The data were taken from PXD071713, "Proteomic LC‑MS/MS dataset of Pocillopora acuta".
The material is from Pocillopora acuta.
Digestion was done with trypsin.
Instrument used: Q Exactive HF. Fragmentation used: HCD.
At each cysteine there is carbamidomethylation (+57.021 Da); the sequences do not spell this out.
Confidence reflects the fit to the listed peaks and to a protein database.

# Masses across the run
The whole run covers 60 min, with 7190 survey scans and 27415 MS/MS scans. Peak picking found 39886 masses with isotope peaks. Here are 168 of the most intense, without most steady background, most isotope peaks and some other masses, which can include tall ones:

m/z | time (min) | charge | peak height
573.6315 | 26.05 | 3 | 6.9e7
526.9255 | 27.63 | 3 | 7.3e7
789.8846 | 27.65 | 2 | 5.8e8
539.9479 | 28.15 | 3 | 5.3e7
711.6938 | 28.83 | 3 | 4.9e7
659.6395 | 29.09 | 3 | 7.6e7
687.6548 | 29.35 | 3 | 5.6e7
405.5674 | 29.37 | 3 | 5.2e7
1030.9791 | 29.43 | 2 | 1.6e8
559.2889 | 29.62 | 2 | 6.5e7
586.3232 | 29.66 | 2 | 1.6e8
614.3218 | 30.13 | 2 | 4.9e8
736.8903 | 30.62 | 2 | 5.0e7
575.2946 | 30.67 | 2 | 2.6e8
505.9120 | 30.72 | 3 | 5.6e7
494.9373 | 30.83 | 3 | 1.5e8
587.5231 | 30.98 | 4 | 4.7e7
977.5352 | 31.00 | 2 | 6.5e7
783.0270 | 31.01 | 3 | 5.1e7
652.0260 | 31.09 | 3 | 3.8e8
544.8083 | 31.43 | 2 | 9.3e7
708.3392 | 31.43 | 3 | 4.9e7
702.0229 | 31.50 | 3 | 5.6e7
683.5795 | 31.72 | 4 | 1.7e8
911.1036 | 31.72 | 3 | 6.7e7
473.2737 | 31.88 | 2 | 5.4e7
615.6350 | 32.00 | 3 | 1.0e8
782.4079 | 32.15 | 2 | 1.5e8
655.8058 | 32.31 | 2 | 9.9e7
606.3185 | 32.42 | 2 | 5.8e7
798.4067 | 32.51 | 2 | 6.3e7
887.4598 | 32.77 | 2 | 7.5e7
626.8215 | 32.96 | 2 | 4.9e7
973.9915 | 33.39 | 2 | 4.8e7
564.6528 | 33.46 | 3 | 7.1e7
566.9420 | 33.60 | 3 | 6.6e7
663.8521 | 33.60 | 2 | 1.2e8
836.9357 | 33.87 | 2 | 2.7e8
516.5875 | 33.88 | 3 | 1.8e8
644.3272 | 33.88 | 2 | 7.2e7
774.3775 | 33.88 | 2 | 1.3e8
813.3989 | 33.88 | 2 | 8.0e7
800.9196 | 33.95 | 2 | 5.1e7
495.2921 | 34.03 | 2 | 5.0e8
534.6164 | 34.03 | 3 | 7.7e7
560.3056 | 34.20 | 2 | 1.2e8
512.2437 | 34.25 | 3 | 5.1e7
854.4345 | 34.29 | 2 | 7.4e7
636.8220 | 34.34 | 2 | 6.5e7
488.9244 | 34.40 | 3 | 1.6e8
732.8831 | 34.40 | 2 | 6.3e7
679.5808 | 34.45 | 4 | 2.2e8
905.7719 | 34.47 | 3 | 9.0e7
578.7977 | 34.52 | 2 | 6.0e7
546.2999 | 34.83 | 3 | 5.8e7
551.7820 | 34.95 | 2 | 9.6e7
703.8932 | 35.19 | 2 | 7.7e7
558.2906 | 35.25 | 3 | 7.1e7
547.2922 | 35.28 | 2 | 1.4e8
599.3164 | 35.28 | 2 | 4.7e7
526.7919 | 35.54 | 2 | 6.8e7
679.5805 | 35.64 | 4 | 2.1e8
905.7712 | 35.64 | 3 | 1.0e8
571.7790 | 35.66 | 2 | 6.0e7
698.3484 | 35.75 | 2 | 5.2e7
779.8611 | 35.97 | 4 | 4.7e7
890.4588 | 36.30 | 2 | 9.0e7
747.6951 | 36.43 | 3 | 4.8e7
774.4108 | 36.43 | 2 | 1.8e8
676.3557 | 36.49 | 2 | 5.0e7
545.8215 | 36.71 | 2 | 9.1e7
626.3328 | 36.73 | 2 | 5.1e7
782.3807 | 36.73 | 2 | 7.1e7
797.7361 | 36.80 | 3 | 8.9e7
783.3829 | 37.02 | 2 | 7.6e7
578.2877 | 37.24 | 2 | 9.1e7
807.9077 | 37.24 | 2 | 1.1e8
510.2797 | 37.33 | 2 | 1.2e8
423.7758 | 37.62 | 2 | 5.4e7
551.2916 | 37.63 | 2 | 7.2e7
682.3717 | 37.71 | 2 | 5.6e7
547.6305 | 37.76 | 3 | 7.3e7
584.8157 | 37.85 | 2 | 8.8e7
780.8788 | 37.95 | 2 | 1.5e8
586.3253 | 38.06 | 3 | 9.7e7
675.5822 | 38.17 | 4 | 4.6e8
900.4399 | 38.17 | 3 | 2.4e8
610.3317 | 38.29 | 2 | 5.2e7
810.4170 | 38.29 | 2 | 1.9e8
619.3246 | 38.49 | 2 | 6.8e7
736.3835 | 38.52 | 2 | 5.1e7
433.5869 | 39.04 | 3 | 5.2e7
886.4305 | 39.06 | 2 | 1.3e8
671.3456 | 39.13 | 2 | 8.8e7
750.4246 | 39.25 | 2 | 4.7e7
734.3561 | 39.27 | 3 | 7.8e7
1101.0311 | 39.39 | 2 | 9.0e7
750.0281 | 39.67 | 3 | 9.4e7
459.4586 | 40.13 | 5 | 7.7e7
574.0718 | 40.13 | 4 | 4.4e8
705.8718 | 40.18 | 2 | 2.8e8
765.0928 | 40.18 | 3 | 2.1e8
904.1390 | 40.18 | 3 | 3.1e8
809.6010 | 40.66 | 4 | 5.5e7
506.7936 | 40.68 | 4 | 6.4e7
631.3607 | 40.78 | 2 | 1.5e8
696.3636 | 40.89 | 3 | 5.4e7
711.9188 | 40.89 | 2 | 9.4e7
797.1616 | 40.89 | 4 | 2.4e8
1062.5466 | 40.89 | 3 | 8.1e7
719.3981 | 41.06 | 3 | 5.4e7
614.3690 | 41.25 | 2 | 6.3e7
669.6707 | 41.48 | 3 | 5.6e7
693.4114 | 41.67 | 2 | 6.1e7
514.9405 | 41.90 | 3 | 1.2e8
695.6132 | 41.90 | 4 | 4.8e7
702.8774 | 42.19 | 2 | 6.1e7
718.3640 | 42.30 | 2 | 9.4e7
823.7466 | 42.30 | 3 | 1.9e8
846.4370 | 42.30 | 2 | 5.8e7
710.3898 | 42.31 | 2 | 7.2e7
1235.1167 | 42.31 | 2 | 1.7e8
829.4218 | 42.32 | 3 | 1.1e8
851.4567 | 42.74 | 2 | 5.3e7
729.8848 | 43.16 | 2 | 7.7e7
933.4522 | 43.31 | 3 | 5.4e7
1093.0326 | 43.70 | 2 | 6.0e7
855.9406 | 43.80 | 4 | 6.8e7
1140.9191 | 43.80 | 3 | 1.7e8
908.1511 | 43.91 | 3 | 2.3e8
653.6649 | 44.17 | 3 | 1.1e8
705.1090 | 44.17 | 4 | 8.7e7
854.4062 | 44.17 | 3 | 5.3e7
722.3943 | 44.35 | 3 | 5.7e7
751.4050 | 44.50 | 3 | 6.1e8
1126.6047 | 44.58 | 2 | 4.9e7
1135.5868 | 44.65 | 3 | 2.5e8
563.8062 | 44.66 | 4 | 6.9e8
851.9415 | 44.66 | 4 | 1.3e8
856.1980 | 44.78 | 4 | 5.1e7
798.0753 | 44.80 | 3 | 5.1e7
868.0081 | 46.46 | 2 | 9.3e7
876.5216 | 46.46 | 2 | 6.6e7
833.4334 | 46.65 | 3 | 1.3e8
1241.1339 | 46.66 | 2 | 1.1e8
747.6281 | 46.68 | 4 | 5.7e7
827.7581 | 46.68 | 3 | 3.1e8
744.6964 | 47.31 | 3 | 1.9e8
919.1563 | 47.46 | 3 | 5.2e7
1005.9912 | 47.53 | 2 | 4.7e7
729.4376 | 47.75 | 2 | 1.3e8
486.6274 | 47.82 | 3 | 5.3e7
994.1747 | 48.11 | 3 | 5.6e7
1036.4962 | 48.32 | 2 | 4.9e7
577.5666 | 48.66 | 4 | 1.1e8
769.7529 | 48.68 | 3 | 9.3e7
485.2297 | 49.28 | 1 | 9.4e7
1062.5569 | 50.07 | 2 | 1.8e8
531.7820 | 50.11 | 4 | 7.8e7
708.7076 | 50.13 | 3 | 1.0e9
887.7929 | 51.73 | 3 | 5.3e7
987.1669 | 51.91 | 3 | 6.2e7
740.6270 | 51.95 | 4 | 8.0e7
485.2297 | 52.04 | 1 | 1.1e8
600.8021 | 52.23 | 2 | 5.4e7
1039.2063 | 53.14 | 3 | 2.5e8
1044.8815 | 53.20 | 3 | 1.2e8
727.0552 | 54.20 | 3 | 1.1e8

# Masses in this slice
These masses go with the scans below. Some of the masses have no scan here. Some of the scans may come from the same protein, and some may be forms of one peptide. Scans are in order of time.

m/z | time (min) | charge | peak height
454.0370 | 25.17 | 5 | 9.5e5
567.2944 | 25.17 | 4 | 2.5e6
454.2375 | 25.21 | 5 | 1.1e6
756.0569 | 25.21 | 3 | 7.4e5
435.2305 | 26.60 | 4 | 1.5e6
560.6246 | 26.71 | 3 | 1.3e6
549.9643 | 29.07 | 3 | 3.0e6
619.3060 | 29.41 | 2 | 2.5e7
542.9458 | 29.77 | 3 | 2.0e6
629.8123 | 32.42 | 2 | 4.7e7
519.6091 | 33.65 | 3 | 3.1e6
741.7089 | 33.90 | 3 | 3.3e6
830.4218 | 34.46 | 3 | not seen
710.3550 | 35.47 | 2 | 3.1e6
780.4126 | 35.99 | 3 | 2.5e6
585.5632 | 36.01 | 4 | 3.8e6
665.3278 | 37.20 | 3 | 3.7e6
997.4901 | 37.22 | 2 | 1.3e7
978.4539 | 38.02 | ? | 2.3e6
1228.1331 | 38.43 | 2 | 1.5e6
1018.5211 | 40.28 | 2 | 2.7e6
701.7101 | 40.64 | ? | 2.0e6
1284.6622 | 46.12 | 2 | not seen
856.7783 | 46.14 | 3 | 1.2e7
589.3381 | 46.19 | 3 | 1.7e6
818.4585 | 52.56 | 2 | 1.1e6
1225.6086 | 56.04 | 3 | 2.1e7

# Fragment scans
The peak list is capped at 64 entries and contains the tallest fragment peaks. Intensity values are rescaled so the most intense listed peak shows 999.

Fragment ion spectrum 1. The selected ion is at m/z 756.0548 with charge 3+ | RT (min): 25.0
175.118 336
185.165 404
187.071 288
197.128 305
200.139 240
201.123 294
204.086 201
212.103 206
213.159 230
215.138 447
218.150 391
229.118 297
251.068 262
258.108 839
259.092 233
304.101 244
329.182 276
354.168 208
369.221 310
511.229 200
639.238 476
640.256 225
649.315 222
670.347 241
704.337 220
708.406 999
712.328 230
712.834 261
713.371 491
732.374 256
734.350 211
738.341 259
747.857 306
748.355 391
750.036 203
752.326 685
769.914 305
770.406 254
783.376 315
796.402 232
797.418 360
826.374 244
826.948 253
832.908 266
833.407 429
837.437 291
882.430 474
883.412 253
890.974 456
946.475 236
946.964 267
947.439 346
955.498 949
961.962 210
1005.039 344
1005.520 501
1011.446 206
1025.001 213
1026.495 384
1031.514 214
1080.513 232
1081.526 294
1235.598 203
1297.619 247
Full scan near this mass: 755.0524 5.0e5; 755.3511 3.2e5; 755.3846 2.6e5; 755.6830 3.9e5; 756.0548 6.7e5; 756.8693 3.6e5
Candidates, best first:
* AGEVEELIKEHEQVKAEEAK (probable, 90%)
From: Proteasome subunit alpha type-4 (pdam_00013395, A0A3M6TME5, Pocillopora damicornis)
Interpreted peaks: y2-H2O 200.139, y2-NH3 201.123, y2 218.150, b3 258.108, y3-H2O 329.182, y11^2 649.315, y12^2 713.371, y19^3 732.374, b13-NH3^2 738.341, y13^2 769.914, b14^2 796.402, y15^2 890.974, y16^2 955.498, y17^2 1005.039, b18^2 1025.001, b10-NH3 1081.526, y11 1297.619

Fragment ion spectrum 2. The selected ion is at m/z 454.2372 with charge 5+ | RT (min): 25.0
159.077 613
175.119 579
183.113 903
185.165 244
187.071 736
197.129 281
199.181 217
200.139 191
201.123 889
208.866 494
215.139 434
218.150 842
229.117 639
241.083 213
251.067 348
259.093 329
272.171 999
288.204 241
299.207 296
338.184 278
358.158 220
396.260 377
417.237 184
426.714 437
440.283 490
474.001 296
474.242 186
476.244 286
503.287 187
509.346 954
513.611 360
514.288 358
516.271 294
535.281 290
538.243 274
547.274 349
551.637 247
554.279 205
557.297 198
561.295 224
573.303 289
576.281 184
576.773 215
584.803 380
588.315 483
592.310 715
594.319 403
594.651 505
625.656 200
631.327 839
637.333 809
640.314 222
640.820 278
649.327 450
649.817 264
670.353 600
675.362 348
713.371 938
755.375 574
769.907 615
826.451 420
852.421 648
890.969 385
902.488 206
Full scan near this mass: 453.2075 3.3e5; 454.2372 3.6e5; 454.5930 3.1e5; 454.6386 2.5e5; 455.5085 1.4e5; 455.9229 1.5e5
Candidates, best first:
* AGEVEELIKEHEQVKAEEAK as its M+1 isotope (secure, 99%)
From: Proteasome subunit alpha type-4 (pdam_00013395, A0A3M6TME5, Pocillopora damicornis)
Interpreted peaks: y2-H2O 200.139, y2-NH3 201.123, y2 218.150, VKA internal 299.207, y6^2 338.184, EVE internal 358.158, y4 476.244, y13^3 513.611, y9^2 516.271, y5 547.274, y10-NH3^2 576.281, y10^2 584.803, y15^3 594.319, y15^3 13C 594.651, y16^3 637.333, y11-H2O^2 640.314, y11-NH3^2 640.820, y11^2 649.327, y17^3 670.353, y6 675.362, y12^2 713.371, y13^2 769.907, y14^2 826.451, y15^2 890.969, y8 902.488

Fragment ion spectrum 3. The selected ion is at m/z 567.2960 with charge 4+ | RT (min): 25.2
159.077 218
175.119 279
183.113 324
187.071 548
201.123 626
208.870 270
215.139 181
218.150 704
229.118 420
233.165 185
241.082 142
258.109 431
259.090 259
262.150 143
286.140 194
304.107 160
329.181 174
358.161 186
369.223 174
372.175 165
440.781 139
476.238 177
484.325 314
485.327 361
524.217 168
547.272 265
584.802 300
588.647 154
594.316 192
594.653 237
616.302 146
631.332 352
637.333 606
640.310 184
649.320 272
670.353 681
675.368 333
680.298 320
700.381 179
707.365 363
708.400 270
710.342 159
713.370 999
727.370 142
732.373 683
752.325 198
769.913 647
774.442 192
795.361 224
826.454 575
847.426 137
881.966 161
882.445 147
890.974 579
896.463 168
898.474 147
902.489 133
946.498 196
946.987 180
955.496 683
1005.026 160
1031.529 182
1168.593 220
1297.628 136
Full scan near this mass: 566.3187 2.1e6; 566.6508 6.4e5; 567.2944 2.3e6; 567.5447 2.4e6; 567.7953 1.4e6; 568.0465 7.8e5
Same neutral mass as scan 1, in a different charge state and at about the same time. The peaks in common include that scan's y11, y11^2, y12^2, y13^2, y15^2, y16^2, y17^2 and y19^3.
Candidates, best first:
* AGEVEELIKEHEQVKAEEAK (secure, 99%)
From: Proteasome subunit alpha type-4 (pdam_00013395, A0A3M6TME5, Pocillopora damicornis)
Interpreted peaks: GE-CO internal 159.077, GE internal 187.071, y2-NH3 201.123, y2 218.150, EV internal 229.118, EE-H2O internal 241.082, b3 258.109, EE internal 259.090, GEV internal 286.140, y3-H2O 329.181, EVE internal 358.161, EEL internal 372.175, y4 476.238, y5 547.272, y10^2 584.802, y15^3 594.316, y15^3 13C 594.653, y16^3 637.333, y11-H2O^2 640.310, y11^2 649.320, y17^3 670.353, y6 675.368, b19^3 707.365, b7-H2O 710.342, y12^2 713.370, y19^3 732.373, y13^2 769.913, y7 774.442, y14^2 826.454, y15-H2O^2 881.966, y15-NH3^2 882.445, y15^2 890.974, y8 902.489, y16-H2O^2 946.498, y16-NH3^2 946.987, y16^2 955.496, y17^2 1005.026, y9 1031.529, y10 1168.593, y11 1297.628

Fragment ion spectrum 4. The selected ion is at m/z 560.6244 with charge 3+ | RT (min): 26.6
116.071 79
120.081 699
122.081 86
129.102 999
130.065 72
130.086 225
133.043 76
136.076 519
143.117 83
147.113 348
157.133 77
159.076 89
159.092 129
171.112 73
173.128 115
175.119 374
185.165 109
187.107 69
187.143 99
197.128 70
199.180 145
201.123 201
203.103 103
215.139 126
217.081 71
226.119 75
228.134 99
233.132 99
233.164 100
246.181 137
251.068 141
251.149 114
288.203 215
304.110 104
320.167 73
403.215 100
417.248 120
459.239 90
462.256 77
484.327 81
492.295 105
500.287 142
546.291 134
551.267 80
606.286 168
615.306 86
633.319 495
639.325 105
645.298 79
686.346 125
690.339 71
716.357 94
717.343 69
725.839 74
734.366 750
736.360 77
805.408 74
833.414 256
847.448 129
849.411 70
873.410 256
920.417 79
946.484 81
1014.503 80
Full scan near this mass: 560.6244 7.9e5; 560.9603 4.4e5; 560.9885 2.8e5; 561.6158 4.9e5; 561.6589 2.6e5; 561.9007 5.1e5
Candidates, best first:
* VQSKGDAFITSEIER (secure, 99%)
From: protein disulfide-isomerase (pdam_00007731, A0A3M6V013, Pocillopora damicornis)
Interpreted peaks: imm. F 120.081, y1 175.119, b2 228.134, y3 417.248, b5 500.287, y4 546.291, b6 615.306, y5 633.319, b7 686.346, y6-H2O 716.357, y6-NH3 717.343, y6 734.366, b8 833.414, y7 847.448, b9 946.484

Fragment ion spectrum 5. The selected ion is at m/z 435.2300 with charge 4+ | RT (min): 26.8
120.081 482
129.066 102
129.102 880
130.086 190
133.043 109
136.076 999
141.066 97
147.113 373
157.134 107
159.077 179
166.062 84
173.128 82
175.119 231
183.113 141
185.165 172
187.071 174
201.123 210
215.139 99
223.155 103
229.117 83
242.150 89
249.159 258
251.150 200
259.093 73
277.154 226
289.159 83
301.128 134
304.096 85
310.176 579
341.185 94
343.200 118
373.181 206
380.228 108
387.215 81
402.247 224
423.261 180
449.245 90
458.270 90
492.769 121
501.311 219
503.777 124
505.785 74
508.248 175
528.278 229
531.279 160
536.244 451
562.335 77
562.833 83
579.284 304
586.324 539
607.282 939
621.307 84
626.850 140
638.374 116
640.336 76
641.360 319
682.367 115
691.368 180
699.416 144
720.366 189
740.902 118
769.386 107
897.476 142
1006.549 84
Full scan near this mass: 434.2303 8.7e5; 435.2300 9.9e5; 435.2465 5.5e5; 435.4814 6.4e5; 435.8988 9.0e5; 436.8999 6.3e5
Compared with scan 1, the neutral mass is about 528.25 Da lighter. Shifted by that mass, divided by the ion's charge: scan 1's y12^2 to 449.245 (y7^2 here), y13^2 to 505.785 (y8^2 here), y15^2 to 626.850 (y10^2 here), y16^2 to 691.368 (y11^2 here), y17^2 to 740.902 (y12^2 here).
Candidates, best first:
* AGEVEELIKEHEQVK (probable, 90%)
From: Proteasome subunit alpha type-4 (pdam_00013395, A0A3M6TME5, Pocillopora damicornis)
Interpreted peaks: b2 129.066, y1-H2O 129.102, y1-NH3 130.086, y1 147.113, y7^2 449.245, y8^2 505.785, b14^3 531.279, y9^2 562.335, y9^2 13C 562.833, y10^2 626.850, y5 640.336, y11-H2O^2 682.367, y11^2 691.368, y12^2 740.902, y6 769.386, y7 897.476
Probably co-isolated: RESYAIYIYK (3+, m/z 435.90): y2 310.176, b3 373.181, y3 423.261, b4 536.244, y4 586.324, b5 607.282, b6 720.366

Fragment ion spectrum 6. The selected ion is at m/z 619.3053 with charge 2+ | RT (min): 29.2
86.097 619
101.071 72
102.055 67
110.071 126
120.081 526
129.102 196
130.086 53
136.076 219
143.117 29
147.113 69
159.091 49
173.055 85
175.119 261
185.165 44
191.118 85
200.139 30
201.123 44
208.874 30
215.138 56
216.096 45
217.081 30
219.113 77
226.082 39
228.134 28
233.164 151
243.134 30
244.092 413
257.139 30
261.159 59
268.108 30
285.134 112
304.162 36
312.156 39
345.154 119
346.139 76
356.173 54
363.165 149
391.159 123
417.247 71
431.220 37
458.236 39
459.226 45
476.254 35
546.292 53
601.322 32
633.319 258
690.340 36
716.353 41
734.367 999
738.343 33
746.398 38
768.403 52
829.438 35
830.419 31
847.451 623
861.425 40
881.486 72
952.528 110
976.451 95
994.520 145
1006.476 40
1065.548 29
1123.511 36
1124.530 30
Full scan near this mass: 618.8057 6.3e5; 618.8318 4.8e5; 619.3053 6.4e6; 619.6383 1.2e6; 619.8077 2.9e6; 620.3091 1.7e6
Relative to scan 4, this peptide measures about 442.26 Da lighter. The peaks in common include scan 4's y1, y3, y4, y5, y6 and y7. Moved by the same mass: scan 4's b6 to 173.055 (b2 here), b7 to 244.092 (b3 here), b8 to 391.159 (b4 here).
Candidates, best first:
* GDAFITSEIER (secure, 99%)
From: protein disulfide-isomerase (pdam_00007731, A0A3M6V013, Pocillopora damicornis)
Interpreted peaks: imm. L/I 86.097, imm. E 102.055, imm. F 120.081, b2 173.055, y1 175.119, AF-CO internal 191.118, IT internal 215.138, a3 216.096, SE internal 217.081, AF internal 219.113, b3-H2O 226.082, FI-CO internal 233.164, EI internal 243.134, b3 244.092, FI internal 261.159, y2 304.162, a4 363.165, b4 391.159, y3 417.247, y4 546.292, y5 633.319, y6-H2O 716.353, y6 734.367, y7-H2O 829.438, y7-NH3 830.419, y7 847.451, y8 994.520, y9 1065.548

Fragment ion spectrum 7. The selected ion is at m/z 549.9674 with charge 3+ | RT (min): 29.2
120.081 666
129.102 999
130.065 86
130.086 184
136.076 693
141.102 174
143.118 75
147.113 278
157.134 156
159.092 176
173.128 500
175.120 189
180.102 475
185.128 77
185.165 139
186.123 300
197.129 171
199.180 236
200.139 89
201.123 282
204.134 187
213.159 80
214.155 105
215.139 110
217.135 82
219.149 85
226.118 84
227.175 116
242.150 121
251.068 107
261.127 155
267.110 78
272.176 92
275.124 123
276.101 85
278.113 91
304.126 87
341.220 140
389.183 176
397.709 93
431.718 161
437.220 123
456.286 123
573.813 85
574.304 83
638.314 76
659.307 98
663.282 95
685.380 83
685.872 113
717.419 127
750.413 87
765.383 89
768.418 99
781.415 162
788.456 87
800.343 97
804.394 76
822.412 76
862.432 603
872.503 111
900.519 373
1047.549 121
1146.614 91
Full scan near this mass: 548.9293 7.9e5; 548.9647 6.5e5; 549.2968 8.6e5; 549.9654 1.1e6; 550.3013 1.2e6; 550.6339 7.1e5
Candidates, best first: no reliable match

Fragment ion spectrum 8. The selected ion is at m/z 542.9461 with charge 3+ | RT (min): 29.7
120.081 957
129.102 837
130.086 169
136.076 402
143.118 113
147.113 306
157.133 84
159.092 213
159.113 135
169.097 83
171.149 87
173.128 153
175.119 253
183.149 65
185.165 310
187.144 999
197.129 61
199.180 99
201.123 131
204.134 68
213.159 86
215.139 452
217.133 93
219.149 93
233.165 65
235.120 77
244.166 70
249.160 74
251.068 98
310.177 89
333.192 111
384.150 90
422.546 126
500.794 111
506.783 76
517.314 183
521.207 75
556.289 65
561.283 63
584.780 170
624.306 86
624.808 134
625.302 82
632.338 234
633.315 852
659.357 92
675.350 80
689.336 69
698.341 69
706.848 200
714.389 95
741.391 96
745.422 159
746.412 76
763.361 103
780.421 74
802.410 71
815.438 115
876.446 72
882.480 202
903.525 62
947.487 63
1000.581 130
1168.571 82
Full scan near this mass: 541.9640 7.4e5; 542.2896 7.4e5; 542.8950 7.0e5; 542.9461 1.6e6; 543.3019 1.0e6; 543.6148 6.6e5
Candidates, best first:
* TLFPGNDHIDQLTR (secure, 99%)
From: mitogen-activated protein kinase (PMEA_00005135, A0AAU9WE68, Pocillopora meandrina)
Interpreted peaks: imm. F 120.081, y1 175.119, a2 187.144, b2-H2O 197.129, b2 215.139, PGND internal 384.150, y11^3 422.546, y4 517.314, PGNDH internal 521.207, y11-H2O^2 624.306, y11-NH3^2 624.808, y5 632.338, y11^2 633.315, y12-NH3^2 698.341, y12^2 706.848, y6 745.422, y7 882.480, y10 1168.571

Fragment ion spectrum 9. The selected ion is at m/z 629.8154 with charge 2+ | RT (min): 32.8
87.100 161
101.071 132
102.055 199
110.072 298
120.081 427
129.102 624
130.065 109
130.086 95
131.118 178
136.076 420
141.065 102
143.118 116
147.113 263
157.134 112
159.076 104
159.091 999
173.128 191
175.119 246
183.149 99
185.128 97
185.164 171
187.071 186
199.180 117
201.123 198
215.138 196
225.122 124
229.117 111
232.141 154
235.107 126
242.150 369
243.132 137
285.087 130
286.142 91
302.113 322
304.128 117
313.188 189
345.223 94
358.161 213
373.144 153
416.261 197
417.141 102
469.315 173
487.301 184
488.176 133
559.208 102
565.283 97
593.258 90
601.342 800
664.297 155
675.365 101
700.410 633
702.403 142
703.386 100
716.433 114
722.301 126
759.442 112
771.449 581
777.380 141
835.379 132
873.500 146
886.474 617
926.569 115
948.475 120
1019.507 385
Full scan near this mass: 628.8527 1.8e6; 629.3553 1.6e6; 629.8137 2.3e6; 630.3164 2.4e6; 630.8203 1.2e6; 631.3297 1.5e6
Candidates, best first:
* ADISSSNDKPPK (outside chance, 25%)
From: AIG1-type G domain-containing protein (PMEA_00035088, A0AAU9W418, Pocillopora meandrina), if the peptide is right
Interpreted peaks: y1-H2O 129.102, y1-NH3 130.086, y1 147.113, a2 159.076, b2 187.071, y4 469.315

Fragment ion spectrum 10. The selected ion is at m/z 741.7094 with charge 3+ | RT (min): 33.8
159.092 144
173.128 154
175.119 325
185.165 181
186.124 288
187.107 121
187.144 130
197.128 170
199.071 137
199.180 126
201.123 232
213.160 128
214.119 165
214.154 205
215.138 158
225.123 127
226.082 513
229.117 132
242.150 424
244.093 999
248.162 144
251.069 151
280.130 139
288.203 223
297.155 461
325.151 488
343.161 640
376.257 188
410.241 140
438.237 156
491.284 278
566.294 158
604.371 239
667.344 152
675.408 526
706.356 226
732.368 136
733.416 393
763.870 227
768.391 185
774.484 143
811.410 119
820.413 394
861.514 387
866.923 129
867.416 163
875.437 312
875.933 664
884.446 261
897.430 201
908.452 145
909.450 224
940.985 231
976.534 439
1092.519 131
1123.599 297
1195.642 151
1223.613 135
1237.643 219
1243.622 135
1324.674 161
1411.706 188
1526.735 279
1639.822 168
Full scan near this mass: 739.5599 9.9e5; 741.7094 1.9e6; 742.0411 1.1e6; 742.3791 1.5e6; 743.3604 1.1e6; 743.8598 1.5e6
Candidates, best first:
* ENVIQLDSSNFDSVALDKTK (secure, 99%)
From: protein disulfide-isomerase (pdam_00007731, A0A3M6V013, Pocillopora damicornis)
Interpreted peaks: VI-CO internal 185.165, NV-CO internal 186.124, SV internal 187.107, LD-CO internal 201.123, VI internal 213.160, NV internal 214.119, IQ-CO internal 214.154, b2-H2O 226.082, LD internal 229.117, IQ internal 242.150, b2 244.093, y2 248.162, b3-H2O 325.151, b3 343.161, y3 376.257, b4-H2O 438.237, y4 491.284, b5-H2O 566.294, y5 604.371, y6 675.408, y13^2 706.356, y14^2 763.870, y7 774.484, y15-H2O^2 811.410, y15^2 820.413, y8 861.514, y16-H2O^2 875.437, y16-NH3^2 875.933, y16^2 884.446, y17^2 940.985, y9 976.534, y10 1123.599, y11 1237.643, y12 1324.674, y13 1411.706, y14 1526.735, y15 1639.822

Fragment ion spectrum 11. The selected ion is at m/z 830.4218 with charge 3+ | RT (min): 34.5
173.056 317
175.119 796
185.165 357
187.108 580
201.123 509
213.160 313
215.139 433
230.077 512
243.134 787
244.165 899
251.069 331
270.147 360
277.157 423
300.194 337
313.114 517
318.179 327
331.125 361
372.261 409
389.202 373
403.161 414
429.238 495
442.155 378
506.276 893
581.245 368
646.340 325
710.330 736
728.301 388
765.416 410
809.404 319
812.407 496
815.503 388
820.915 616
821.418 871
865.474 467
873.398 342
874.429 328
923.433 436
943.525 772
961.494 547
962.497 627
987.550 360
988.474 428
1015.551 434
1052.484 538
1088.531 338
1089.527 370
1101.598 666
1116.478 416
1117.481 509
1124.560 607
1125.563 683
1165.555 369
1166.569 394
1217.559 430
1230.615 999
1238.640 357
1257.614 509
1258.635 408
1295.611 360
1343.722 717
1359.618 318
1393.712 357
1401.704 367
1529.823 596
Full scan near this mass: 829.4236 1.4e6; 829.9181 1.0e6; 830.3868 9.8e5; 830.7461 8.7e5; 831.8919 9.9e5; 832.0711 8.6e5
Candidates, best first:
* DGGTEADITVSVLENGDGSSIVKPK as its M+1 isotope (secure, 99%)
From: Sarcosine dehydrogenase, mitochondrial (pdam_00005853, A0A3M6U6E9, Pocillopora damicornis)
Interpreted peaks: b2 173.056, b3 230.077, y2 244.165, SVL internal 300.194, b4-H2O 313.114, b4 331.125, y3 372.261, DITV internal 429.238, b5-H2O 442.155, y15^2 765.416, y8 815.503, y17^2 865.474, y10 987.550, y11 1101.598, b13 1258.635, y13 1343.722, y15 1529.823

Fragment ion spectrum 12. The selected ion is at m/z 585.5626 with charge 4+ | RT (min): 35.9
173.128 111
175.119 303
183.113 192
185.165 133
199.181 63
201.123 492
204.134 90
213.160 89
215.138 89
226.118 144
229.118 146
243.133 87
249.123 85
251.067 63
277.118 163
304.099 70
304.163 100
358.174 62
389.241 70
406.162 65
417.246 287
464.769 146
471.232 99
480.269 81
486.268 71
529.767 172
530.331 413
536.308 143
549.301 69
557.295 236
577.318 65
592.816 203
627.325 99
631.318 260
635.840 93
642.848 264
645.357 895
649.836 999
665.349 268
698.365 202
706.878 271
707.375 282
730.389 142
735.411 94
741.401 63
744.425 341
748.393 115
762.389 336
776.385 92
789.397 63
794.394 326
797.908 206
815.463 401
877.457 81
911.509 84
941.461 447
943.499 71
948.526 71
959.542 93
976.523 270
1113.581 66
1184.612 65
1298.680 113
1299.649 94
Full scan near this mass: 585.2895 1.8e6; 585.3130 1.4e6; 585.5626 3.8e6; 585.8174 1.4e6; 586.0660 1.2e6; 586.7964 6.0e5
Candidates, best first:
* RPFTEVFVHANPQAVDLLER as its M+1 isotope (secure, 99%)
From: mitogen-activated protein kinase (PMEA_00005135, A0AAU9WE68, Pocillopora meandrina)
Interpreted peaks: y1 175.119, EV-CO internal 201.123, PQ internal 226.118, EV internal 229.118, b4-NH3^2 243.133, FT internal 249.123, y2 304.163, y3 417.246, y4 530.331, b9^2 557.295, b10^2 592.816, b5 631.318, y5 645.357, b11^2 649.836, b12^2 698.365, b6 730.389, y6 744.425, b13^2 762.389, b14-NH3^2 789.397, b14^2 797.908, y7 815.463, b7 877.457, a8 948.526, b8 976.523, b9 1113.581, b10 1184.612

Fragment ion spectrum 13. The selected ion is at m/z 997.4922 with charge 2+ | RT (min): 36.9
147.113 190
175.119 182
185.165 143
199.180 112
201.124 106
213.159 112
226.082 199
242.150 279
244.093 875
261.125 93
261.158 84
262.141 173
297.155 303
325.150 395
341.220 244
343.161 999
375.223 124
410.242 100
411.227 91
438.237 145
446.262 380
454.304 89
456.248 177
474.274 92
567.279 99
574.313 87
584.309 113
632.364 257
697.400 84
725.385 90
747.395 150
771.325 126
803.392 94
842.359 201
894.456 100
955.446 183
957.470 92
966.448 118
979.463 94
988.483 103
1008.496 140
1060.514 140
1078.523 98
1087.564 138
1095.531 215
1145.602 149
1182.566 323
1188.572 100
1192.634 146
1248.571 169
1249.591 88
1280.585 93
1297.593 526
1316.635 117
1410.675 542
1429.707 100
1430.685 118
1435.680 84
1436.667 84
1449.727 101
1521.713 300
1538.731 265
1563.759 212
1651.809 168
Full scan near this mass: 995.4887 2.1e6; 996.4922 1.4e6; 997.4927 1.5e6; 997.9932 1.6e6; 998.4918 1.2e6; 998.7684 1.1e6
Relative to scan 10, this peptide measures about 229.14 Da lighter. Shared peaks include that scan's b2 and b3. Shifted by that mass: that scan's y4 to 262.141 (y2 here), y6 to 446.262 (y4 here), y8 to 632.364 (y6 here), y9 to 747.395 (y7 here), y10 to 894.456 (y8 here).
Candidates, best first:
* ENVIQLDSSNFDSVALDK (secure, 99%)
From: protein disulfide-isomerase (pdam_00007731, A0A3M6V013, Pocillopora damicornis)
Interpreted peaks: y1 147.113, VI-CO internal 185.165, VI internal 213.159, b2-H2O 226.082, IQ internal 242.150, b2 244.093, y2 262.141, b3-H2O 325.150, VIQ internal 341.220, b3 343.161, y3 375.223, b4-H2O 438.237, y4 446.262, VIQL internal 454.304, b4 456.248, b5-NH3 567.279, b5 584.309, y6 632.364, y7 747.395, y8 894.456, precursor-H2O^2 988.483, y9 1008.496, y10 1095.531, y11 1182.566, y12 1297.593, y13 1410.675, y14-NH3 1521.713, y14 1538.731, y15 1651.809

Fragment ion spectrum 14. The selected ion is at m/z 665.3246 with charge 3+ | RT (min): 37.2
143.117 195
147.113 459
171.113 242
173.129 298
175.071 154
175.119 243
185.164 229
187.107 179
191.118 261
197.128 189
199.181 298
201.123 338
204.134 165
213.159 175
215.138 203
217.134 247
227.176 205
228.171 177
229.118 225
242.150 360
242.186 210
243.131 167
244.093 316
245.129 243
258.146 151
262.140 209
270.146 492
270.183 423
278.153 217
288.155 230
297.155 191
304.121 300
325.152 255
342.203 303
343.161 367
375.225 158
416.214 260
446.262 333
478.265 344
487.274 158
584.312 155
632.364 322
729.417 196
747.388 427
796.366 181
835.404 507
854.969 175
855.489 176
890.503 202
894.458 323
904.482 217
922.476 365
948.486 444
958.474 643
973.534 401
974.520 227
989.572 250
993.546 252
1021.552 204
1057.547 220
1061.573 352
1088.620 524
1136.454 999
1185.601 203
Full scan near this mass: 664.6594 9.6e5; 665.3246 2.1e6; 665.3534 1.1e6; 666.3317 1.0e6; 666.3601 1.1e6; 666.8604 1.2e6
The same neutral mass as scan 13, at another charge and at about the same time. Recurring here: that scan's b5, y1, y2, y3, y4, y6, y7 and y8.
Candidates, best first:
* ENVIQLDSSNFDSVALDK (probable, 90%)
From: protein disulfide-isomerase (pdam_00007731, A0A3M6V013, Pocillopora damicornis)
Interpreted peaks: y1 147.113, b2 244.093, y2 262.140, b3-H2O 325.152, b3 343.161, y3 375.225, y4 446.262, b5 584.312, y6 632.364, y7 747.388, y8 894.458

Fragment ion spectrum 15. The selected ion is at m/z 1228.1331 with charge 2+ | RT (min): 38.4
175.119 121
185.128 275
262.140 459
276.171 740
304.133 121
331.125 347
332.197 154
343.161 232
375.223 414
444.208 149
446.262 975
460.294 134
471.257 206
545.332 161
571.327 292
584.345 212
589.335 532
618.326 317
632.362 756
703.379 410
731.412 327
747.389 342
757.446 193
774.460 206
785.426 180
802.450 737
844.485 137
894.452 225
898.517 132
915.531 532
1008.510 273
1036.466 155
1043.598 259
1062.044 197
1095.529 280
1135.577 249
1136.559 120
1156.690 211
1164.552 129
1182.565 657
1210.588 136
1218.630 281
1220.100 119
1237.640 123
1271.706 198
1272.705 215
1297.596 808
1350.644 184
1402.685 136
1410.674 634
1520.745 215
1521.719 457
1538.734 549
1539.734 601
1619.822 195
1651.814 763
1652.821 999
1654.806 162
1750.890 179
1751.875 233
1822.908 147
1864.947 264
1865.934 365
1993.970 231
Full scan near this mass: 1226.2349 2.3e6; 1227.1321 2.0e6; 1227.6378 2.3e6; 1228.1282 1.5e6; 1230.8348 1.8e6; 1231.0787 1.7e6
Candidates, best first:
* AIFKENVIQLDSSNFDSVALDK as its M+2 isotope (secure, 99%)
From: protein disulfide-isomerase (pdam_00007731, A0A3M6V013, Pocillopora damicornis)
Interpreted peaks: b2 185.128, y2 262.140, FK internal 276.171, b3 332.197, ENV internal 343.161, y3 375.223, QLDS internal 444.208, y4 446.262, b4 460.294, KENV internal 471.257, y5 545.332, b5-H2O 571.327, b5 589.335, y6 632.362, b6 703.379, y7 747.389, b7-NH3 785.426, b7 802.450, y8 894.452, b8-NH3 898.517, b8 915.531, y9 1008.510, b9 1043.598, y10 1095.529, b10 1156.690, y11-H2O 1164.552, y11 1182.565, precursor-NH3^2 1218.630, b11 1271.706, b11 13C 1272.705, y12 1297.596, y13 1410.674, y14-H2O 1520.745, y14-NH3 1521.719, y14 1538.734, y14 13C 1539.734, y15 1651.814, y15 13C 1652.821, y16 1750.890, y17 1864.947, y17 13C 1865.934, y18 1993.970

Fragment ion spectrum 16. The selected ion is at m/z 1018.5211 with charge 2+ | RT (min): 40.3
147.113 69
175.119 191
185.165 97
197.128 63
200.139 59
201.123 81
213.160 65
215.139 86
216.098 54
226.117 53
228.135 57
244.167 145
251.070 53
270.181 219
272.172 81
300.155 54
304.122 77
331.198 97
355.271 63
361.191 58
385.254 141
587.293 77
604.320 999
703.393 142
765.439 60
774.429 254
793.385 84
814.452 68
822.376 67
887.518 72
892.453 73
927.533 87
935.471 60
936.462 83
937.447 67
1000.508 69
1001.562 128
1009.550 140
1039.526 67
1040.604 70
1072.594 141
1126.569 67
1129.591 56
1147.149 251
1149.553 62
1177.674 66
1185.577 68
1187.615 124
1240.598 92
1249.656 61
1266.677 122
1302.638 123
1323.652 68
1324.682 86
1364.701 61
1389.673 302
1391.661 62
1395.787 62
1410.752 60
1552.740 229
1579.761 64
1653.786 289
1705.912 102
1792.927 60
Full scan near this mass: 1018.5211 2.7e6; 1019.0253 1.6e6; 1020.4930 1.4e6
Candidates, best first: none found

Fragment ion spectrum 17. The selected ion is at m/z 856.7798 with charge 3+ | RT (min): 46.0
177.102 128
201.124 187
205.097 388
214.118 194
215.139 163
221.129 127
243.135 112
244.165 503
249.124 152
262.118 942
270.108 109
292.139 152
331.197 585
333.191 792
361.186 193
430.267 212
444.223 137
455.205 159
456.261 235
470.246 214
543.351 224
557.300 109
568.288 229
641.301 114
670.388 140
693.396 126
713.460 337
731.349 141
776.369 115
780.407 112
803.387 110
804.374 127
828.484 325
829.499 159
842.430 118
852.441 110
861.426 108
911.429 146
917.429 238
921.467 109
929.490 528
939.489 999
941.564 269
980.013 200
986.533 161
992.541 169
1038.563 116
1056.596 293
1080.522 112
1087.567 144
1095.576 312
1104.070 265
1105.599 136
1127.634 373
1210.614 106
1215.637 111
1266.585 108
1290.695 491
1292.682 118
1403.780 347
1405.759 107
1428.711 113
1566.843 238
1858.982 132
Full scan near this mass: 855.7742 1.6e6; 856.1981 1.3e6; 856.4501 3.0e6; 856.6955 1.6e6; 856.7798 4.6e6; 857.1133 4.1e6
Candidates, best first:
* FGGVTFTPGHYLYADLDGIIVSPK as its M+1 isotope (secure, 99%)
From: 4-hydroxy-4-methyl-2-oxoglutarate aldolase (pdam_00020932, A0A3M6TYS9, Pocillopora damicornis)
Interpreted peaks: a2 177.102, VT internal 201.124, b2 205.097, GGV internal 214.118, TF-CO internal 221.129, y2 244.165, TF internal 249.124, b3 262.118, PGH internal 292.139, y3 331.197, a4 333.191, b4 361.186, y4 430.267, b5-H2O 444.223, PGHY internal 455.205, y5 543.351, PGHYL internal 568.288, y13-H2O^2 693.396, y7 713.460, PGHYLY internal 731.349, y8 828.484, b16-H2O^2 861.426, y17^2 929.490, y9 941.564, y18^2 980.013, y10 1056.596, y20^2 1104.070, y11 1127.634, y12 1290.695, y13 1403.780, y14 1566.843

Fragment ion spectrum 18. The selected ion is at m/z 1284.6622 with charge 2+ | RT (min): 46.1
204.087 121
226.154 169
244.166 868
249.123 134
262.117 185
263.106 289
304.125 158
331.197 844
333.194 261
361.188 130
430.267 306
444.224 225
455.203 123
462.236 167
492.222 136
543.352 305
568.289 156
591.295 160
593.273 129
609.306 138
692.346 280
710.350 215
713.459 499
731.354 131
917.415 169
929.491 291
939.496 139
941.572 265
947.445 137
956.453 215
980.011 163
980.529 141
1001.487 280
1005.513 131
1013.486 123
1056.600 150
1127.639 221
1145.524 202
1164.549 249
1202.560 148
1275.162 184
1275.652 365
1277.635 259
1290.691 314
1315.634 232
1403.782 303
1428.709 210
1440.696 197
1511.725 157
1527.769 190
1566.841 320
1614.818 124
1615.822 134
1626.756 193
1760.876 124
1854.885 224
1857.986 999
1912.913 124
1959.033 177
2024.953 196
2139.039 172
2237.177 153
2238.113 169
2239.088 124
Candidates, best first:
* FGGVTFTPGHYLYADLDGIIVSPK as its M+1 isotope (secure, 99%)
From: 4-hydroxy-4-methyl-2-oxoglutarate aldolase (pdam_00020932, A0A3M6TYS9, Pocillopora damicornis)
Interpreted peaks: y2-H2O 226.154, y2 244.166, TF internal 249.123, b3 262.117, y3 331.197, a4 333.194, b4 361.188, y4 430.267, b5-H2O 444.224, PGHY internal 455.203, b5 462.236, y5 543.352, PGHYL internal 568.289, b6-H2O 591.295, b6 609.306, b7-H2O 692.346, b7 710.350, y7 713.459, PGHYLY internal 731.354, y17^2 929.491, y9 941.572, b18-H2O^2 947.445, b18^2 956.453, y18^2 980.011, b10 1001.487, y10 1056.600, y11 1127.639, b11 1164.549, precursor-H2O^2 1275.162, precursor-NH3^2 1275.652, b12 1277.635, y12 1290.691, y13 1403.782, b13 1440.696, b14 1511.725, y14 1566.841, b15 1626.756, b17 1854.885, y17 1857.986, y18 1959.033, b19 2024.953

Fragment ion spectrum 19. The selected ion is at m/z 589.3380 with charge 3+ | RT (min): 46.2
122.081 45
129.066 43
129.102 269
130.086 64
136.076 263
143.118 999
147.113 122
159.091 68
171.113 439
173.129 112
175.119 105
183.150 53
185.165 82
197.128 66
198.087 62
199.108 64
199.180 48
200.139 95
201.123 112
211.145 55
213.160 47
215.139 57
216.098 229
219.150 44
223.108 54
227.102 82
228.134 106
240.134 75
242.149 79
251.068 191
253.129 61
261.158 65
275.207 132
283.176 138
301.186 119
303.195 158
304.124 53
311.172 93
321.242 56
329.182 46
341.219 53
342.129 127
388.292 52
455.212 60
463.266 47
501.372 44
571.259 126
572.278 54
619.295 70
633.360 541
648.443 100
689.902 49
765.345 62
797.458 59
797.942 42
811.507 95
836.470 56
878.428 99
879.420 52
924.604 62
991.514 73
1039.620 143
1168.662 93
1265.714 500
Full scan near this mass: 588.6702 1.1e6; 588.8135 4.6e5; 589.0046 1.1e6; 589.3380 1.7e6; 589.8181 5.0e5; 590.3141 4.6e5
Candidates, best first:
* GLAGSLPEDLYFLIKK as its M+2 isotope (secure, 99%)
From: Small ribosomal subunit protein uS15 (pdam_00004898, A0A3M6TM37, Pocillopora damicornis)
Interpreted peaks: AG internal 129.066, y1-H2O 129.102, y1-NH3 130.086, imm. Y 136.076, a2 143.118, y1 147.113, b2 171.113, SL-CO internal 173.129, LP-CO internal 183.150, AGS-H2O internal 198.087, PE-CO internal 199.108, SL internal 201.123, LP internal 211.145, AGS internal 216.098, PE internal 227.102, b3 242.149, FL internal 261.158, y2 275.207, LAGS internal 329.182, PED internal 342.129, y3 388.292, LPED internal 455.212, y4 501.372, y10^2 633.360, y5 648.443, y11^2 689.902, PEDLYF internal 765.345, y6 811.507, y8 1039.620, y9 1168.662, y10 1265.714

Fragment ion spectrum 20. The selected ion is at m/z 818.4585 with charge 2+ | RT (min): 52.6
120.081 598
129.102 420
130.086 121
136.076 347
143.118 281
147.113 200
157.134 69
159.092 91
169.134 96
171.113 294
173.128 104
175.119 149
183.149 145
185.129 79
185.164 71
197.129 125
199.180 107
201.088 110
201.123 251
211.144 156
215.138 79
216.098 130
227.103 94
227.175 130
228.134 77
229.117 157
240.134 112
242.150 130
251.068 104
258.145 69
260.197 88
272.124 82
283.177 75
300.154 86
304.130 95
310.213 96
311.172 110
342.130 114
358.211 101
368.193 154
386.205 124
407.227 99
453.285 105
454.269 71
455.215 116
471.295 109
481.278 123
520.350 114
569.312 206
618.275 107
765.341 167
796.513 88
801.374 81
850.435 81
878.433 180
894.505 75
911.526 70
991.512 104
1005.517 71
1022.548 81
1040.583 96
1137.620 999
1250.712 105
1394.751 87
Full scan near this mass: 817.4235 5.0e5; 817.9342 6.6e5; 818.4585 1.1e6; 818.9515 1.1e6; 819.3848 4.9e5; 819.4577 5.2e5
Candidates, best first:
* GLAGSLPEDLYFLIK (probable, 90%)
From: Small ribosomal subunit protein uS15 (pdam_00004898, A0A3M6TM37, Pocillopora damicornis)
Interpreted peaks: imm. F 120.081, y1-H2O 129.102, y1-NH3 130.086, imm. Y 136.076, a2 143.118, y1 147.113, LA-CO internal 157.134, b2 171.113, SL-CO internal 173.128, LP-CO internal 183.149, LA internal 185.129, LI-CO internal 199.180, SL internal 201.123, LP internal 211.144, AGS internal 216.098, PE internal 227.103, LI internal 227.175, DL internal 229.117, GSL-H2O internal 240.134, b3 242.150, GSL internal 258.145, y2 260.197, PED internal 342.130, a5 358.211, b5-H2O 368.193, b5 386.205, LPED internal 455.215, b6-H2O 481.278, y4 520.350, y9^2 569.312, PEDLY internal 618.275, PEDLYF internal 765.341, y7-NH3 894.505, y7 911.526, y8-H2O 1022.548, y9 1137.620, y10 1250.712, y12 1394.751

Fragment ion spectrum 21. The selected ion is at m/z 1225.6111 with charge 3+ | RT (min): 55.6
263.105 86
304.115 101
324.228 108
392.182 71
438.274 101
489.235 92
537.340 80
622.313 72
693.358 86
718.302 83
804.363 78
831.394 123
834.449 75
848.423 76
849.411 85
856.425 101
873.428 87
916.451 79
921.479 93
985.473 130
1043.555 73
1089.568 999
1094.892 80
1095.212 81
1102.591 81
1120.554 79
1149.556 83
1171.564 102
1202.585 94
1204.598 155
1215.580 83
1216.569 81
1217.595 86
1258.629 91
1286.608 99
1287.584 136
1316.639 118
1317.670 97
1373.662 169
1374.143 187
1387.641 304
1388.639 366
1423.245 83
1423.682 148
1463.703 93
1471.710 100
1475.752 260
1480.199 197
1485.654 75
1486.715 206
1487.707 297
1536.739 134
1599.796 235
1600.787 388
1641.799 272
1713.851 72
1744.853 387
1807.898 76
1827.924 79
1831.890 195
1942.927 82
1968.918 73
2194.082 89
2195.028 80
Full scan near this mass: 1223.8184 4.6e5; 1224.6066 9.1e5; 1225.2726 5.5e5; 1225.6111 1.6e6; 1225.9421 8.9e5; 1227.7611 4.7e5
Candidates, best first:
* DLYPLLNVDDLYGTLHSPGDGTIDPASWATSLTR as its M+1 isotope (secure, 99%)
From: Sarcosine dehydrogenase, mitochondrial (pdam_00005853, A0A3M6U6E9, Pocillopora damicornis)
Interpreted peaks: PLL internal 324.228, b3 392.182, PLLN internal 438.274, b4 489.235, PLLNV internal 537.340, y7 834.449, y18^2 916.451, y8 921.479, b9 1043.555, y10 1089.568, y22^2 1120.554, y11 1204.598, y24^2 1258.629, y12 1317.670, y26^2 1373.662, y28-NH3^2 1471.710, y14 1475.752, y28^2 1480.199, y29^2 1536.739, y31^2 1641.799, y17 1744.853, y18 1831.890, y19 1968.918

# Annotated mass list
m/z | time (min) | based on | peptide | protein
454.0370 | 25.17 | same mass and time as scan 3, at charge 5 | AGEVEELIKEHEQVKAEEAK | Proteasome subunit alpha type-4 (A0A3M6TME5)
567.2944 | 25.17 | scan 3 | AGEVEELIKEHEQVKAEEAK | Proteasome subunit alpha type-4 (A0A3M6TME5)
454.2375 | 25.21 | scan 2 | AGEVEELIKEHEQVKAEEAK as its M+1 isotope | Proteasome subunit alpha type-4 (A0A3M6TME5)
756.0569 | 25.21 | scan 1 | AGEVEELIKEHEQVKAEEAK | Proteasome subunit alpha type-4 (A0A3M6TME5)
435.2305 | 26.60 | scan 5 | AGEVEELIKEHEQVK | Proteasome subunit alpha type-4 (A0A3M6TME5)
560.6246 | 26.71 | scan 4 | VQSKGDAFITSEIER | protein disulfide-isomerase (A0A3M6V013)
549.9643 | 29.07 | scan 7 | no label | -
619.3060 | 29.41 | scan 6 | GDAFITSEIER | protein disulfide-isomerase (A0A3M6V013)
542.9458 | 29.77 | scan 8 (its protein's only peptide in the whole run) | TLFPGNDHIDQLTR | mitogen-activated protein kinase (A0AAU9WE68) (rests on one peptide)
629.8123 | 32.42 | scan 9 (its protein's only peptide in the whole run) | ADISSSNDKPPK (only a guess) | AIG1-type G domain-containing protein (A0AAU9W418), if the peptide is right (rests on one peptide)
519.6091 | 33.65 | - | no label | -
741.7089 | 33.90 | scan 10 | ENVIQLDSSNFDSVALDKTK | protein disulfide-isomerase (A0A3M6V013)
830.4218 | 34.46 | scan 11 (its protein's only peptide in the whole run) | DGGTEADITVSVLENGDGSSIVKPK as its M+1 isotope | Sarcosine dehydrogenase, mitochondrial (A0A3M6U6E9) (rests on one peptide)
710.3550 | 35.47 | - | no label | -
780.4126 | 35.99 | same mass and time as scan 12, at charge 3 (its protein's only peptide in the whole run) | RPFTEVFVHANPQAVDLLER as its M+1 isotope | mitogen-activated protein kinase (A0AAU9WE68) (rests on one peptide)
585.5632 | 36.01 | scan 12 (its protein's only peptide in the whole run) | RPFTEVFVHANPQAVDLLER as its M+1 isotope | mitogen-activated protein kinase (A0AAU9WE68) (rests on one peptide)
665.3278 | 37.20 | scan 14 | ENVIQLDSSNFDSVALDK | protein disulfide-isomerase (A0A3M6V013)
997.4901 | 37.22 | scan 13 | ENVIQLDSSNFDSVALDK | protein disulfide-isomerase (A0A3M6V013)
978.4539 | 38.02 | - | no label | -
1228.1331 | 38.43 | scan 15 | AIFKENVIQLDSSNFDSVALDK as its M+2 isotope | protein disulfide-isomerase (A0A3M6V013)
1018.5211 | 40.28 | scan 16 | no label | -
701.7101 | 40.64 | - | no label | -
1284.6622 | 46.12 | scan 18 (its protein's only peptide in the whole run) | FGGVTFTPGHYLYADLDGIIVSPK as its M+1 isotope | 4-hydroxy-4-methyl-2-oxoglutarate aldolase (A0A3M6TYS9) (rests on one peptide)
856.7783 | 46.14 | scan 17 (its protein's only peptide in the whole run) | FGGVTFTPGHYLYADLDGIIVSPK as its M+1 isotope | 4-hydroxy-4-methyl-2-oxoglutarate aldolase (A0A3M6TYS9) (rests on one peptide)
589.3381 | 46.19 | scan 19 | GLAGSLPEDLYFLIKK as its M+2 isotope | Small ribosomal subunit protein uS15 (A0A3M6TM37)
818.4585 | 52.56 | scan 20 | GLAGSLPEDLYFLIK | Small ribosomal subunit protein uS15 (A0A3M6TM37)
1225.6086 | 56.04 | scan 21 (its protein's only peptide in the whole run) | DLYPLLNVDDLYGTLHSPGDGTIDPASWATSLTR as its M+1 isotope | Sarcosine dehydrogenase, mitochondrial (A0A3M6U6E9) (rests on one peptide)

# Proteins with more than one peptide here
- Scans 1, 2, 3 and 5: 2 peptides of Proteasome subunit alpha type-4 (pdam_00013395, A0A3M6TME5, Pocillopora damicornis). These scans cover residues 152-171 of its 177 residues.
- Scans 4, 6, 10, 13, 14 and 15: 5 peptides of protein disulfide-isomerase (pdam_00007731, A0A3M6V013, Pocillopora damicornis). These scans cover residues 133-156 and 281-295 of its 331 residues.
- Scans 8 and 12: 2 peptides of mitogen-activated protein kinase (PMEA_00005135, A0AAU9WE68, Pocillopora meandrina). These scans cover residues 221-234 and 268-287 of its 389 residues.
- Scans 11 and 21: 2 peptides of Sarcosine dehydrogenase, mitochondrial (pdam_00005853, A0A3M6U6E9, Pocillopora damicornis). These scans cover residues 184-217 and 609-633 of its 926 residues.
- Scans 19 and 20: 2 peptides of Small ribosomal subunit protein uS15 (pdam_00004898, A0A3M6TM37, Pocillopora damicornis). These scans cover residues 674-689 of its 735 residues.